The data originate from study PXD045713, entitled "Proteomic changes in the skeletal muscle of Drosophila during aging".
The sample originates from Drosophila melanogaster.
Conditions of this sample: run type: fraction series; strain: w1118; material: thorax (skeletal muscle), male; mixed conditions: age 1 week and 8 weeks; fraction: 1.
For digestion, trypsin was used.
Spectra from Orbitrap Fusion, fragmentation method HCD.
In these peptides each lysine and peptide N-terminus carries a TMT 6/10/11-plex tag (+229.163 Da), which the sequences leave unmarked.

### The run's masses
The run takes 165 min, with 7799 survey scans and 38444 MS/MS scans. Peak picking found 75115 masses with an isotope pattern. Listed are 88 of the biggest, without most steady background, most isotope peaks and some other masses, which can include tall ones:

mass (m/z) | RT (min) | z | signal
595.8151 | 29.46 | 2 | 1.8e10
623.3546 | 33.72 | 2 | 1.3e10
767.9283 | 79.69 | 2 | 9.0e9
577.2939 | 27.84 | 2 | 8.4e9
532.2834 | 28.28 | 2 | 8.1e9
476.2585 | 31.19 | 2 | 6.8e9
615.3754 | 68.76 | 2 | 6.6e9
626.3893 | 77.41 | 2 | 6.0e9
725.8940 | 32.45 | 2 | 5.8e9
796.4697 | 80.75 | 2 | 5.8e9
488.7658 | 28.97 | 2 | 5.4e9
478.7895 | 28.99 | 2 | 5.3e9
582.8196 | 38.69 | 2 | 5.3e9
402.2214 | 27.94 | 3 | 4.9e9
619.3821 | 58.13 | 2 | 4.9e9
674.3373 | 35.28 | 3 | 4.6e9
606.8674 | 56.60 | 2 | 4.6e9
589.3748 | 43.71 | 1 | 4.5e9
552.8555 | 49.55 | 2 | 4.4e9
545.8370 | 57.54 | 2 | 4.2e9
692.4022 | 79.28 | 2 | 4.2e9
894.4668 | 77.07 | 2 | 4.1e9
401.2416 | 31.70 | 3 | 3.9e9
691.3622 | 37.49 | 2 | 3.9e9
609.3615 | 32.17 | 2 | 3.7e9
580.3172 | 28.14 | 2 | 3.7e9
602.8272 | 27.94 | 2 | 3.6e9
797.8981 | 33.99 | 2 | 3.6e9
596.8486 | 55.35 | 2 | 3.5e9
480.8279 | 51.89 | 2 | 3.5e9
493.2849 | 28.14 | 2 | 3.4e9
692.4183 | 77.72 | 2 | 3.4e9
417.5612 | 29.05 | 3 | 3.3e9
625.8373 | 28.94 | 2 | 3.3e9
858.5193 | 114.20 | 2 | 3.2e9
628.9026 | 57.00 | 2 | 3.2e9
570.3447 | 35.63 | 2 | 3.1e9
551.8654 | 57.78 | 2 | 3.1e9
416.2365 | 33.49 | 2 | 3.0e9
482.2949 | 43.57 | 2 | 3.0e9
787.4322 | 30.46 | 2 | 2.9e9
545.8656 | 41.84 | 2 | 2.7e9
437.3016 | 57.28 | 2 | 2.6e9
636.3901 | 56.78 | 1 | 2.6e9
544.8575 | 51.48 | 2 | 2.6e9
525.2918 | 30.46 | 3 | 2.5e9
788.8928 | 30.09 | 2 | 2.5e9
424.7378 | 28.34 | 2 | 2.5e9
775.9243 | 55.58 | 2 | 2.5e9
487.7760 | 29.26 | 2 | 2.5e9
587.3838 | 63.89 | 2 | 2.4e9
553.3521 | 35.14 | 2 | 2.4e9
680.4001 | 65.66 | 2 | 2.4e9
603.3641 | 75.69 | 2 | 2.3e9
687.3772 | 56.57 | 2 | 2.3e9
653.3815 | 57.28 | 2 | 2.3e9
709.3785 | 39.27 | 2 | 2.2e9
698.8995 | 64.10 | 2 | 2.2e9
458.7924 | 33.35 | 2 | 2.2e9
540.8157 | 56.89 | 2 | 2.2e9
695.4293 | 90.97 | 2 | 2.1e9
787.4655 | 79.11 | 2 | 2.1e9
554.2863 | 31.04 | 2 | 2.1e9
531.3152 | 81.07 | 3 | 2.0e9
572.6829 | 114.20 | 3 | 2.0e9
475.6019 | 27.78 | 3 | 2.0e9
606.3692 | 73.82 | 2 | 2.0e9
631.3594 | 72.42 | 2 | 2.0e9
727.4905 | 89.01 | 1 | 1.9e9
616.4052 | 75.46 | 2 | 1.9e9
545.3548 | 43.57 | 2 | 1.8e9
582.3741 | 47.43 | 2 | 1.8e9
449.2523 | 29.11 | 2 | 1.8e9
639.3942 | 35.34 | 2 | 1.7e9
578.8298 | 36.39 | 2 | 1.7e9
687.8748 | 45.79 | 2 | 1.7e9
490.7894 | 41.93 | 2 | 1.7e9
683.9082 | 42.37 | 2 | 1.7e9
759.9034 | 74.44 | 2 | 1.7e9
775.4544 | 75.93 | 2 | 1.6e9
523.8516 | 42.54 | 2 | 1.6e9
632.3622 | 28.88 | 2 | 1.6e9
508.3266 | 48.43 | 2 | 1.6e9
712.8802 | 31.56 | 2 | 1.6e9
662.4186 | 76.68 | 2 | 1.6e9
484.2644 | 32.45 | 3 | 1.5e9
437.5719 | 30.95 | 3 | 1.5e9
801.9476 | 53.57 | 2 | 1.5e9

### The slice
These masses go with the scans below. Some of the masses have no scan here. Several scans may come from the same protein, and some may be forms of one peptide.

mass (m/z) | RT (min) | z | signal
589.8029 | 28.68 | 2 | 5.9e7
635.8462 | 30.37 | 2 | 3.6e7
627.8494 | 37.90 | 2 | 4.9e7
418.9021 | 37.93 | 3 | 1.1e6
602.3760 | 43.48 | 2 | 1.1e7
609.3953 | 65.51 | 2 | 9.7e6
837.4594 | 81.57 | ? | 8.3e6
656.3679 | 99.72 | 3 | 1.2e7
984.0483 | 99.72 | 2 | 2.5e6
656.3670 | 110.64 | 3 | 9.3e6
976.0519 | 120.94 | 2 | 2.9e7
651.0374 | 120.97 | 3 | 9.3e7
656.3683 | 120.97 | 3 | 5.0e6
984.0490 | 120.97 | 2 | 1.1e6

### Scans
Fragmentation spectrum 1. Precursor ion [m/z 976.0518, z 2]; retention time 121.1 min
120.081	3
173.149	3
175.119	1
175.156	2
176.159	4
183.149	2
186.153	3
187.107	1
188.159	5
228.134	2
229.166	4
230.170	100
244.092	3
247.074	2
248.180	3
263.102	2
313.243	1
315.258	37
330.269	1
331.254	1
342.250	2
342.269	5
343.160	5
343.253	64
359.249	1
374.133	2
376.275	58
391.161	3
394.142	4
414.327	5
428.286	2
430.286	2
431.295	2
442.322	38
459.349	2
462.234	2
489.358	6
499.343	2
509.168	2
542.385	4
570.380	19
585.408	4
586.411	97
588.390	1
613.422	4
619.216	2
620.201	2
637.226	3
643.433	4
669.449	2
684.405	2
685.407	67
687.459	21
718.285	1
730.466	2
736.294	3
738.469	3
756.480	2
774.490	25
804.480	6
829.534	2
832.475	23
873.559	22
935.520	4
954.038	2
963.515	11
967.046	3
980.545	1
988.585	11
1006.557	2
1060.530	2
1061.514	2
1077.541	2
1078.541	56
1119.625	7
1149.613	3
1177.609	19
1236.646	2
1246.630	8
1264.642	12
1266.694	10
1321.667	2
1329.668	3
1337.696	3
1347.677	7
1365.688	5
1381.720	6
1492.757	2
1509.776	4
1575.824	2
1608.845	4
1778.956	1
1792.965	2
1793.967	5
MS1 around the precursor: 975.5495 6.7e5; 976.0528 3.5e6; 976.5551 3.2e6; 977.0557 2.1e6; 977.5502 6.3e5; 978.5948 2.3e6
Annotation: 376.275 (y1) | 489.358 (y2) | 586.411 (y3) | 687.459 (y4) | 774.490 (y5) | 873.559 (y6) | 988.585 (y7) | 1119.625 (y8) | 1266.694 (y9) | 1381.720 (y10) | 1509.776 (y11) | 1608.845 (y12) | 343.253 (b1) | 442.322 (b2) | 570.380 (b3) | 685.407 (b4) | 832.475 (b5) | 963.515 (b6) | 1078.541 (b7) | 1177.609 (b8) | 1264.642 (b9) | 1365.688 (b10) | 1575.824 (b12) | 359.249 (y1-NH3) | 669.449 (y4-H2O) | 756.480 (y5-H2O) | 1492.757 (y11-NH3) | 1060.530 (b7-H2O) | 1061.514 (b7-NH3) | 1246.630 (b9-H2O) | 1347.677 (b10-H2O) | 315.258 (a1) | 414.327 (a2) | 542.385 (a3) | 804.480 (a5) | 935.520 (a6) | 1149.613 (a8) | 1236.646 (a9) | 1337.696 (a10) | 967.046 (parent-H2O++) | 187.107 (int VS) | 228.134 (int VQ) | 244.092 (int QD) | 247.074 (int MD) | 263.102 (int DF) | 343.160 (int VQD) | 391.161 (int QDF) | 394.142 (int DFM) | 509.168 (int DFMD) | 120.081 (imm F) | 230.170 (tag ion)
Hits: {"IVQDFMDVSTPLK": "very high, 99%"}
Source protein: Vinculin (Vinc, O46037)

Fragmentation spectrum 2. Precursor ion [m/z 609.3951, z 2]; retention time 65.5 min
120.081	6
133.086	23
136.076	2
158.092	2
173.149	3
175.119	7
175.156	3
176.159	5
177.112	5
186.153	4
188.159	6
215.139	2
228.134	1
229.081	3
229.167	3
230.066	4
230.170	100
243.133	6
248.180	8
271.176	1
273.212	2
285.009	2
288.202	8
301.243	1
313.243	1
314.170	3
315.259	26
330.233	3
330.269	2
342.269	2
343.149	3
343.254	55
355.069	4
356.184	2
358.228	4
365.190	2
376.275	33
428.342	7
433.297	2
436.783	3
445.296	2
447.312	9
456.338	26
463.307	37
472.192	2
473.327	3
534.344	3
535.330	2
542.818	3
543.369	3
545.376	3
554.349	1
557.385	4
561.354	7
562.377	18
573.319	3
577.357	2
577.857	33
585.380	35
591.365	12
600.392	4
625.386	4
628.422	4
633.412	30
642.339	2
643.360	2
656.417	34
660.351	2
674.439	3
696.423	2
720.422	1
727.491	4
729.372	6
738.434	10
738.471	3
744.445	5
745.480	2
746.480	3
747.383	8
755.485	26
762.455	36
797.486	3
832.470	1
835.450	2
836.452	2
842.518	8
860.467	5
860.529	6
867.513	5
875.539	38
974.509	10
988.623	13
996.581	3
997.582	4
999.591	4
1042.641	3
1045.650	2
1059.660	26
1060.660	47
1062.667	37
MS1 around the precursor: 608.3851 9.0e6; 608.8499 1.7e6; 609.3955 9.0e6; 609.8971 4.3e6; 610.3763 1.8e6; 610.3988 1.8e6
Annotation: 376.275 (y1) | 463.307 (y2) | 562.377 (y3) | 633.412 (y4) | 762.455 (y5) | 875.539 (y6) | 343.254 (b1) | 456.338 (b2) | 585.380 (b3) | 656.417 (b4) | 755.485 (b5) | 842.518 (b6) | 445.296 (y2-H2O) | 744.445 (y5-H2O) | 315.259 (a1) | 428.342 (a2) | 557.385 (a3) | 628.422 (a4) | 727.491 (a5) | 600.392 (parent-H2O++) | 215.139 (int IE-CO) | 243.133 (int IE) | 314.170 (int IEA) | 230.170 (tag ion)
Hits: {"LIEAVSK": "low, 50%", "LLEAVSK": "low, 50%"}
Source protein: GATOR complex protein Iml1 (Iml1, Q9W0E3)

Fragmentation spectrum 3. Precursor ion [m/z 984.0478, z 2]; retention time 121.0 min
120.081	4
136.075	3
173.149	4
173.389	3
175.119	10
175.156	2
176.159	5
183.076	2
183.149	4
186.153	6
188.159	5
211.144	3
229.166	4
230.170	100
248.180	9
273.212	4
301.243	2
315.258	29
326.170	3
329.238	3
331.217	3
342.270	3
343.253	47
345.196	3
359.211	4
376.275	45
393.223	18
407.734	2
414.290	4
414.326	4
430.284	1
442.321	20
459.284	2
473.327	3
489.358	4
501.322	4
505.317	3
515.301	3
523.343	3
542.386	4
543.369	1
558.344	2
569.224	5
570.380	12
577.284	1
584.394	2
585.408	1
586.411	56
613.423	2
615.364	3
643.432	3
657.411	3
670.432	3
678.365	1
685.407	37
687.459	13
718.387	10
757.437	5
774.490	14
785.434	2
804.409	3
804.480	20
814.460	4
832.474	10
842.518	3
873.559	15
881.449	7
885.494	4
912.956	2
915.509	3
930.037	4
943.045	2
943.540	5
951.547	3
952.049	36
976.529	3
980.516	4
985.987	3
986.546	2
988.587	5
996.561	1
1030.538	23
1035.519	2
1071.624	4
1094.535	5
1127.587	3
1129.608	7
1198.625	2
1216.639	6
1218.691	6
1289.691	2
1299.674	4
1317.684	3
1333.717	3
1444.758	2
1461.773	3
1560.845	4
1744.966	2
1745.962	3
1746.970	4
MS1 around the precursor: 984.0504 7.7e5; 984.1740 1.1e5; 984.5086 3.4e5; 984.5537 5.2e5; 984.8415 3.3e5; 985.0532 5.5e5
Against scan 1, this peptide measures about 15.99 Da heavier. Shared peaks include that scan's b5, y1, y2, y3, y4, y5, y6 and y7. Shifted by that mass: that scan's b7 to 1094.535.
Annotation: 376.275 (y1) | 489.358 (y2) | 586.411 (y3) | 687.459 (y4) | 774.490 (y5) | 873.559 (y6) | 988.587 (y7) | 343.253 (b1) | 442.321 (b2) | 570.380 (b3) | 685.407 (b4) | 832.474 (b5) | 1094.535 (b7) | 670.432 (y4-NH3) | 1071.624 (y8-CH4SO) | 1218.691 (y9-CH4SO) | 1333.717 (y10-CH4SO) | 1461.773 (y11-CH4SO) | 1560.845 (y12-CH4SO) | 804.409 (y12-NH3++) | 814.460 (b5-H2O) | 915.509 (b6-CH4SO) | 1030.538 (b7-CH4SO) | 1129.608 (b8-CH4SO) | 1216.639 (b9-CH4SO) | 1317.684 (b10-CH4SO) | 315.258 (a1) | 414.326 (a2) | 542.386 (a3) | 657.411 (a4) | 804.480 (a5) | 952.049 (parent-CH4SO++) | 183.149 (int PL-CO) | 211.144 (int PL) | 120.081 (imm F) | 230.170 (tag ion)
Hits: {"IVQDFM(ox)DVSTPLK": "very high, 99%"}
Source protein: Vinculin (Vinc, O46037)

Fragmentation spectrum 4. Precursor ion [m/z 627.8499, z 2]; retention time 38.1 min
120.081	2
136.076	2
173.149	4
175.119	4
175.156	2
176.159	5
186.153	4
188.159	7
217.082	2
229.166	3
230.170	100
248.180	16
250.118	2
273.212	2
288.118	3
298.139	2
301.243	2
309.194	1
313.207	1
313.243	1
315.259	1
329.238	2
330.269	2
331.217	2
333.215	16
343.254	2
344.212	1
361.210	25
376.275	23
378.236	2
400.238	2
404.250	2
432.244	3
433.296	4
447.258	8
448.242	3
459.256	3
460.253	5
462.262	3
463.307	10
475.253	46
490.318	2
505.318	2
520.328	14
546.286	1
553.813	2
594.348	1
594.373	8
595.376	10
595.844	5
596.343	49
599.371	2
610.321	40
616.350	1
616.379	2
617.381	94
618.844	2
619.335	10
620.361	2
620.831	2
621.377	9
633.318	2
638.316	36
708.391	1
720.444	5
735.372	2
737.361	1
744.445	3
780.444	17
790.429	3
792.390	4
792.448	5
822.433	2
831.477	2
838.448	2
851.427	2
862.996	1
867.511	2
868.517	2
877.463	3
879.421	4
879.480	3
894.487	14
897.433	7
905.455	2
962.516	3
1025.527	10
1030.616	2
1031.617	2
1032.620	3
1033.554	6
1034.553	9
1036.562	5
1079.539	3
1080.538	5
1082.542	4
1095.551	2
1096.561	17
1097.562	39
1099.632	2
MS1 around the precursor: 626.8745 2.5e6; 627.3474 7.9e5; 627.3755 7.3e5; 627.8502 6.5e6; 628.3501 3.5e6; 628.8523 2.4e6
Annotation: 376.275 (y1) | 463.307 (y2) | 520.328 (y3) | 617.381 (y4) | 309.194 (y4++) | 780.444 (y5) | 894.487 (y6) | 361.210 (b1) | 475.253 (b2) | 638.316 (b3) | 735.372 (b4) | 792.390 (b5) | 879.421 (b6) | 599.371 (y4-H2O) | 877.463 (y6-NH3) | 333.215 (a1) | 447.258 (a2) | 610.321 (a3) | 851.427 (a6) | 618.844 (parent-H2O++) | 619.335 (parent-NH3++) | 136.076 (imm Y) | 230.170 (tag ion)
Hits: {"MNYPGSK": "very high, 99%"}
Source protein: Vinculin (Vinc, O46037)

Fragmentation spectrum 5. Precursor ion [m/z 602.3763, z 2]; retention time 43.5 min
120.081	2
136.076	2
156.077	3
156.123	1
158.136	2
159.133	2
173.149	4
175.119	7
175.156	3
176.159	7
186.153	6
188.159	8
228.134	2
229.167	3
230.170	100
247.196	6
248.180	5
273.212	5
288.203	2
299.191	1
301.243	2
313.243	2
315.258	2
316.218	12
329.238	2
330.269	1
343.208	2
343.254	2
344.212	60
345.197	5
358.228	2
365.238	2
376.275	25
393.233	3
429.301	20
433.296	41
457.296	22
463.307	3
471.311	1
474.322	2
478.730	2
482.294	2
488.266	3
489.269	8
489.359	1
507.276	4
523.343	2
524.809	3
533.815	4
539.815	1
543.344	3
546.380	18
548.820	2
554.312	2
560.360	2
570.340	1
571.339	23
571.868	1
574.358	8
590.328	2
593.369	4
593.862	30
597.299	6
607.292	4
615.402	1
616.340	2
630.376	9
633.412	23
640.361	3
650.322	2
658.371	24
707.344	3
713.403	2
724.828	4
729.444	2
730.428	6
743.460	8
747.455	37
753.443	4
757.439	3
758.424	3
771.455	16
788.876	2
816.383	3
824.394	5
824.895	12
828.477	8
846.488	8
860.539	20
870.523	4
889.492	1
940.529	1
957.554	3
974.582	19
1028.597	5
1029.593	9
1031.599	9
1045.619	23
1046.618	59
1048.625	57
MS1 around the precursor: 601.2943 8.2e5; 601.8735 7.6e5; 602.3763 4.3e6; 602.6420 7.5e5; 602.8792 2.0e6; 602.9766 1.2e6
Annotation: 376.275 (y1) | 433.296 (y2) | 546.380 (y3) | 633.412 (y4) | 747.455 (y5) | 860.539 (y6) | 344.212 (b1) | 457.296 (b2) | 571.339 (b3) | 658.371 (b4) | 771.455 (b5) | 828.477 (b6) | 615.402 (y4-H2O) | 729.444 (y5-H2O) | 730.428 (y5-NH3) | 554.312 (b3-NH3) | 640.361 (b4-H2O) | 753.443 (b5-H2O) | 316.218 (a1) | 429.301 (a2) | 543.344 (a3) | 630.376 (a4) | 743.460 (a5) | 593.369 (parent-H2O++) | 593.862 (parent-NH3++) | 228.134 (int IN) | 230.170 (tag ion)
Hits: {"NINSLGK": "very high, 99%"}
Source protein: Vesicle transport protein USE1 (Use1, Q9VSU7)

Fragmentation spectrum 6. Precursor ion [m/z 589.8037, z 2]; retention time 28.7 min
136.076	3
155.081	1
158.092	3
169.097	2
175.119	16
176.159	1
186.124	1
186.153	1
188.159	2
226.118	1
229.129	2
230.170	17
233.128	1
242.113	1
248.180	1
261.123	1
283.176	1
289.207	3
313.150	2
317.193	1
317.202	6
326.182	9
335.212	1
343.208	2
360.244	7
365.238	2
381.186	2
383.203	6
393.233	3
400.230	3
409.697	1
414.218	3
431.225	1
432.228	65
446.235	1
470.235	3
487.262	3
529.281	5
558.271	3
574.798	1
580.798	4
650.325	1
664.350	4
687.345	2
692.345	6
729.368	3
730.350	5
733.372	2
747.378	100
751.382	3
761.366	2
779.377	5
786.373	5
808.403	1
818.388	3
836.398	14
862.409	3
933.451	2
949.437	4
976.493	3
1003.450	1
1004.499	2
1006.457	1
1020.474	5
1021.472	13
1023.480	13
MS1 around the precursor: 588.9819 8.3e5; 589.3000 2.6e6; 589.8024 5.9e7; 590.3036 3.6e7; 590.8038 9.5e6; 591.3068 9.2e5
Annotation: 175.119 (y1) | 343.208 (y3) | 400.230 (y4) | 487.262 (y5) | 650.325 (y6) | 747.378 (y7) | 862.409 (y8) | 317.202 (b1) | 432.228 (b2) | 529.281 (b3) | 692.345 (b4) | 779.377 (b5) | 836.398 (b6) | 933.451 (b7) | 158.092 (y1-NH3) | 229.129 (y2-NH3) | 326.182 (y3-NH3) | 383.203 (y4-NH3) | 470.235 (y5-NH3) | 729.368 (y7-H2O) | 730.350 (y7-NH3) | 414.218 (b2-H2O) | 761.366 (b5-H2O) | 818.388 (b6-H2O) | 289.207 (a1) | 664.350 (a4) | 751.382 (a5) | 808.403 (a6) | 580.798 (parent-H2O++) | 155.081 (int GP) | 169.097 (int PA) | 226.118 (int GPA) | 233.128 (int PY-CO) | 242.113 (int SGP) | 261.123 (int PY) | 313.150 (int SGPA) | 136.076 (imm Y) | 230.170 (tag ion)
Hits: {"SDPYSGPAR": "very high, 99%"}
Source protein: Vinculin (Vinc, O46037)

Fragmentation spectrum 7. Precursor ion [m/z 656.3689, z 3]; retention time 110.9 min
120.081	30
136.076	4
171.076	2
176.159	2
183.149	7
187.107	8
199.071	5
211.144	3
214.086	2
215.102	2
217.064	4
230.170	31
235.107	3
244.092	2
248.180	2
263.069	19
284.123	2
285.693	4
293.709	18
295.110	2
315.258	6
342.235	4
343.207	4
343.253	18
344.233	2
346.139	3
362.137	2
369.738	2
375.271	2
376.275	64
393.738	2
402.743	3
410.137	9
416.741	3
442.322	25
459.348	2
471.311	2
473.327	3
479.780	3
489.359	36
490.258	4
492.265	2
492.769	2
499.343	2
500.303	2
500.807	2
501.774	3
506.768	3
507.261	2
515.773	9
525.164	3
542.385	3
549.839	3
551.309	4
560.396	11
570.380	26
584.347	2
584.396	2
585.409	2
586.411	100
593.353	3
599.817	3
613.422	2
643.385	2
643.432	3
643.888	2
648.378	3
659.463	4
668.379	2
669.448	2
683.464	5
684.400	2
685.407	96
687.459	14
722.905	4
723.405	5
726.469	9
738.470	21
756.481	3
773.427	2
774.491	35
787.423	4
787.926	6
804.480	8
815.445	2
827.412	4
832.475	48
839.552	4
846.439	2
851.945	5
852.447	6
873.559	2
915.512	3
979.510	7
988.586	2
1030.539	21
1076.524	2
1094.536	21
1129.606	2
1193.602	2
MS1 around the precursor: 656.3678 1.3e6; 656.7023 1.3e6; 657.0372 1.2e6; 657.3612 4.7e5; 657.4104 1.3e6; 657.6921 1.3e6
The same neutral mass as scan 3, at another charge, but 10 min earlier. Shared peaks include that scan's b7, y1, y2, y3, y4, y5, y6 and y7.
Annotation: 376.275 (y1) | 489.359 (y2) | 586.411 (y3) | 293.709 (y3++) | 687.459 (y4) | 344.233 (y4++) | 774.491 (y5) | 873.559 (y6) | 988.586 (y7) | 343.253 (b1) | 442.322 (b2) | 570.380 (b3) | 685.407 (b4) | 832.475 (b5) | 979.510 (b6) | 1094.536 (b7) | 1193.602 (b8) | 669.448 (y4-H2O) | 756.481 (y5-H2O) | 668.379 (b4-NH3) | 815.445 (b5-NH3) | 915.512 (b6-CH4SO) | 1030.539 (b7-CH4SO) | 1076.524 (b7-H2O) | 1129.606 (b8-CH4SO) | 315.258 (a1) | 542.385 (a3) | 804.480 (a5) | 183.149 (int PL-CO) | 187.107 (int VS) | 211.144 (int PL) | 215.102 (int DV) | 244.092 (int QD) | 263.069 (int M(ox)D) | 295.110 (int FM(ox)) | 362.137 (int M(ox)DV) | 410.137 (int DFM(ox)) | 525.164 (int DFM(ox)D) | 120.081 (imm F) | 230.170 (tag ion)
Hits: {"IVQDFM(ox)DVSTPLK": "very high, 99%"}
Source protein: Vinculin (Vinc, O46037)

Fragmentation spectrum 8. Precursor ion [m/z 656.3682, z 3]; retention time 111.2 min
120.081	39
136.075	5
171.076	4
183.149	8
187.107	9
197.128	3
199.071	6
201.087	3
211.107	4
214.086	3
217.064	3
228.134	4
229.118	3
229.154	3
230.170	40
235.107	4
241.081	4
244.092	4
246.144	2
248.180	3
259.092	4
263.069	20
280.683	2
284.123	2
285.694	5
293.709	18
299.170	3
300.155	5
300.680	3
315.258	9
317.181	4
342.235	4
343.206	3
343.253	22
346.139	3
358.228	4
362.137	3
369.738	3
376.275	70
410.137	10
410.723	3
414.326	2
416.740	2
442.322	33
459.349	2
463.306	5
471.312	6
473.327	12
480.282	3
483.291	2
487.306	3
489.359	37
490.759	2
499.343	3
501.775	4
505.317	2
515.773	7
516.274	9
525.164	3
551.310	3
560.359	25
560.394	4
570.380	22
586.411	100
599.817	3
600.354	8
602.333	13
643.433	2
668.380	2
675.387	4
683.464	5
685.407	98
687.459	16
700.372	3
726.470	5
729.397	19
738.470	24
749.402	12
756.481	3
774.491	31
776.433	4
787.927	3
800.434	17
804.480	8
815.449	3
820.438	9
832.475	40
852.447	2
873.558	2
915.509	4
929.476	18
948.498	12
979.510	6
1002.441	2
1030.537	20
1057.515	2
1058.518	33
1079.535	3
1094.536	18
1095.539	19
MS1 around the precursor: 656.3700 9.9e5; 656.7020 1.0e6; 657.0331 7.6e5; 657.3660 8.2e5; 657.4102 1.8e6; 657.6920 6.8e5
Same neutral mass as scan 3, at another charge, but 10 min earlier. Recurring here: scan 3's b5, b7, y1, y2, y3, y4, y5 and y6.
Annotation: 376.275 (y1) | 489.359 (y2) | 586.411 (y3) | 293.709 (y3++) | 687.459 (y4) | 774.491 (y5) | 873.558 (y6) | 343.253 (b1) | 442.322 (b2) | 570.380 (b3) | 685.407 (b4) | 832.475 (b5) | 979.510 (b6) | 1094.536 (b7) | 756.481 (y5-H2O) | 668.380 (b4-NH3) | 815.449 (b5-NH3) | 915.509 (b6-CH4SO) | 1030.537 (b7-CH4SO) | 315.258 (a1) | 414.326 (a2) | 804.480 (a5) | 187.107 (int VS) | 228.134 (int VQ) | 244.092 (int QD) | 263.069 (int M(ox)D) | 362.137 (int M(ox)DV) | 410.137 (int DFM(ox)) | 525.164 (int DFM(ox)D) | 120.081 (imm F) | 230.170 (tag ion) | 1095.539 (b7 13C)
Hits: {"IVQDFM(ox)DVSTPLK": "very high, 99%"}
Source protein: Vinculin (Vinc, O46037)

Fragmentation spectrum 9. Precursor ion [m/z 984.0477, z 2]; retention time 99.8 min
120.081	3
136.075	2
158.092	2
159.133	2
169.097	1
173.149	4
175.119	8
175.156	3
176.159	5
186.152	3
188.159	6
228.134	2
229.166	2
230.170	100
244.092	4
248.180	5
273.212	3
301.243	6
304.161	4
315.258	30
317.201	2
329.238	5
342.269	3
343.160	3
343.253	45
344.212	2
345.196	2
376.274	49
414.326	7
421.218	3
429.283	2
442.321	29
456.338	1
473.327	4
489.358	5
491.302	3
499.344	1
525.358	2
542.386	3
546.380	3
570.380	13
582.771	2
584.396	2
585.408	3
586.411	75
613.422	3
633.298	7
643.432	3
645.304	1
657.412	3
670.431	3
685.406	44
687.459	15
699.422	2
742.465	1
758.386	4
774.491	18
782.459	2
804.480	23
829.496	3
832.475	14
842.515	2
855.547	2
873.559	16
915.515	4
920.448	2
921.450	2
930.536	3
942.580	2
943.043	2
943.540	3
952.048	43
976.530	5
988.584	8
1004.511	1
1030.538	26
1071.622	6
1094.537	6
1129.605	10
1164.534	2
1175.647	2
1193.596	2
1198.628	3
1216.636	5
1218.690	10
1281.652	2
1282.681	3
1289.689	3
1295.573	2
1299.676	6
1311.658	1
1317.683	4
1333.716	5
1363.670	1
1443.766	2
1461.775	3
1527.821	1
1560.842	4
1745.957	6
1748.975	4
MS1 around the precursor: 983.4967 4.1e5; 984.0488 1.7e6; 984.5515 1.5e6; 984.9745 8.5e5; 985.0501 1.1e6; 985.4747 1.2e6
The same precursor as scan 3, but 21 min earlier. Recurring here: scan 3's b7, y1, y2, y3, y4, y5, y6 and y7.
Annotation: 376.274 (y1) | 489.358 (y2) | 586.411 (y3) | 687.459 (y4) | 774.491 (y5) | 873.559 (y6) | 988.584 (y7) | 1282.681 (y9) | 343.253 (b1) | 442.321 (b2) | 570.380 (b3) | 685.406 (b4) | 832.475 (b5) | 1094.537 (b7) | 1193.596 (b8) | 670.431 (y4-NH3) | 855.547 (y6-H2O) | 1071.622 (y8-CH4SO) | 1218.690 (y9-CH4SO) | 1333.716 (y10-CH4SO) | 1461.775 (y11-CH4SO) | 1560.842 (y12-CH4SO) | 915.515 (b6-CH4SO) | 1030.538 (b7-CH4SO) | 1129.605 (b8-CH4SO) | 1216.636 (b9-CH4SO) | 1317.683 (b10-CH4SO) | 1363.670 (b10-H2O) | 1527.821 (b12-CH4SO) | 315.258 (a1) | 414.326 (a2) | 542.386 (a3) | 657.412 (a4) | 804.480 (a5) | 952.048 (parent-CH4SO++) | 228.134 (int VQ) | 244.092 (int QD) | 343.160 (int VQD) | 120.081 (imm F) | 230.170 (tag ion)
Hits: {"IVQDFM(ox)DVSTPLK": "very high, 99%"}
Source protein: Vinculin (Vinc, O46037)

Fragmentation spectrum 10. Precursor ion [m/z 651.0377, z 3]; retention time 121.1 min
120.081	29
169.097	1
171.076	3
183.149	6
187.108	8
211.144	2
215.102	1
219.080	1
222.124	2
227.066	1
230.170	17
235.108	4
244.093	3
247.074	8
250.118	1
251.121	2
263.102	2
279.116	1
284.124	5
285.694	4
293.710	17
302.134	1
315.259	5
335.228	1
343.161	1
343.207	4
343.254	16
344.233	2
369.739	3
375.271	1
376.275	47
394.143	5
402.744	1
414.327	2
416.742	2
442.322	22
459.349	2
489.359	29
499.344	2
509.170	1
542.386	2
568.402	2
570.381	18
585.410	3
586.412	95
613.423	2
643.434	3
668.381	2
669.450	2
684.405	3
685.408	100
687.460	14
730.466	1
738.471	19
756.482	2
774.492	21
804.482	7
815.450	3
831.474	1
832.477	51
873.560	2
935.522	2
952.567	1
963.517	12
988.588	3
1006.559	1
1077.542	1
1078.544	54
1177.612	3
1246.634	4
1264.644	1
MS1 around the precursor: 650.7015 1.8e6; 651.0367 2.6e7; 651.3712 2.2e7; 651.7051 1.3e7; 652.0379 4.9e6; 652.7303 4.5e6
The same neutral mass as scan 1, in a different charge state and at about the same time. Shared peaks include that scan's b9, y1, y2, y3, y4, y5, y6 and y7.
Annotation: 376.275 (y1) | 489.359 (y2) | 586.412 (y3) | 293.710 (y3++) | 687.460 (y4) | 344.233 (y4++) | 774.492 (y5) | 873.560 (y6) | 988.588 (y7) | 343.254 (b1) | 442.322 (b2) | 570.381 (b3) | 685.408 (b4) | 832.477 (b5) | 963.517 (b6) | 1078.544 (b7) | 1177.612 (b8) | 1264.644 (b9) | 568.402 (y3-H2O) | 669.450 (y4-H2O) | 335.228 (y4-H2O++) | 756.482 (y5-H2O) | 668.381 (b4-NH3) | 815.450 (b5-NH3) | 1246.634 (b9-H2O) | 315.259 (a1) | 414.327 (a2) | 542.386 (a3) | 804.482 (a5) | 935.522 (a6) | 169.097 (int VS-H2O) | 183.149 (int PL-CO) | 187.108 (int VS) | 211.144 (int PL) | 215.102 (int DV) | 219.080 (int MD-CO) | 235.108 (int DF-CO) | 244.093 (int QD) | 247.074 (int MD) | 251.121 (int FM-CO) | 263.102 (int DF) | 279.116 (int FM) | 284.124 (int DVS-H2O) | 302.134 (int DVS) | 343.161 (int VQD) | 394.143 (int DFM) | 509.170 (int DFMD) | 120.081 (imm F) | 230.170 (tag ion)
Hits: {"IVQDFMDVSTPLK": "very high, 99%"}
Source protein: Vinculin (Vinc, O46037)

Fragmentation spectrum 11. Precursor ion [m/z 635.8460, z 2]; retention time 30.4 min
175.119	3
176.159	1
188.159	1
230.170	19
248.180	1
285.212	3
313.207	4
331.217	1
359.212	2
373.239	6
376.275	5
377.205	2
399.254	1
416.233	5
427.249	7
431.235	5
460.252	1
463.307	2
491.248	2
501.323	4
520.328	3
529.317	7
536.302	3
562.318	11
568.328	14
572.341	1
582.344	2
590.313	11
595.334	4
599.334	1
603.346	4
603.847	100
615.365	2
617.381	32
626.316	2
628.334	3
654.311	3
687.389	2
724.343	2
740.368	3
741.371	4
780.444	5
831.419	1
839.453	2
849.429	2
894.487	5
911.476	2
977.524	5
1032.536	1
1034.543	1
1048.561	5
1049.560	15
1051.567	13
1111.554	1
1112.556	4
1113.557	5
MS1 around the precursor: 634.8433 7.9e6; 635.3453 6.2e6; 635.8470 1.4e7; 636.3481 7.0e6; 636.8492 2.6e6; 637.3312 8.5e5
Relative to scan 4, this peptide measures about 15.99 Da heavier. The peaks in common include that scan's y1, y2, y3, y4, y5 and y6. Moved by the same mass: scan 4's b1 to 377.205, b2 to 491.248, b3 to 654.311.
Annotation: 376.275 (y1) | 463.307 (y2) | 520.328 (y3) | 617.381 (y4) | 780.444 (y5) | 894.487 (y6) | 377.205 (b1) | 491.248 (b2) | 654.311 (b3) | 427.249 (b2-CH4SO) | 590.313 (b3-CH4SO) | 831.419 (b6-CH4SO) | 626.316 (a3) | 603.847 (parent-CH4SO++) | 230.170 (tag ion)
Hits: {"M(ox)NYPGSK": "very high, 99%"}
Source protein: Vinculin (Vinc, O46037)

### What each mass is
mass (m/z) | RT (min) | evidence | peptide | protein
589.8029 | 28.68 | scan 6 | SDPYSGPAR | Vinc
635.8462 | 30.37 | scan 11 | M(ox)NYPGSK | Vinc
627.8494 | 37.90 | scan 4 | MNYPGSK | Vinc
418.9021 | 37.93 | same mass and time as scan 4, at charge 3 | MNYPGSK | Vinc
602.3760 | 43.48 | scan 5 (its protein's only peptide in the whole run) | NINSLGK | Use1 (rests on one peptide)
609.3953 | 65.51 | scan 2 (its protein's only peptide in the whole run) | LIEAVSK (I or L uncertain) | Iml1 (rests on one peptide)
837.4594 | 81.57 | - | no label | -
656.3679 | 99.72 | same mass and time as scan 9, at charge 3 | IVQDFM(ox)DVSTPLK | Vinc
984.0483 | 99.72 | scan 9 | IVQDFM(ox)DVSTPLK | Vinc
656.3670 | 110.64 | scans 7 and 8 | IVQDFM(ox)DVSTPLK | Vinc
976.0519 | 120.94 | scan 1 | IVQDFMDVSTPLK | Vinc
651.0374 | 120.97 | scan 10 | IVQDFMDVSTPLK | Vinc
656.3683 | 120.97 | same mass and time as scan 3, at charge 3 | IVQDFM(ox)DVSTPLK | Vinc
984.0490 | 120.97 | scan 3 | IVQDFM(ox)DVSTPLK | Vinc

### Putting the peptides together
- Scans 1, 3, 4, 6, 7, 8, 9, 10 and 11: 3 peptides of Vinculin (Vinc, O46037). These scans cover residues 96-104, 480-492 and 569-575 of its 961 residues.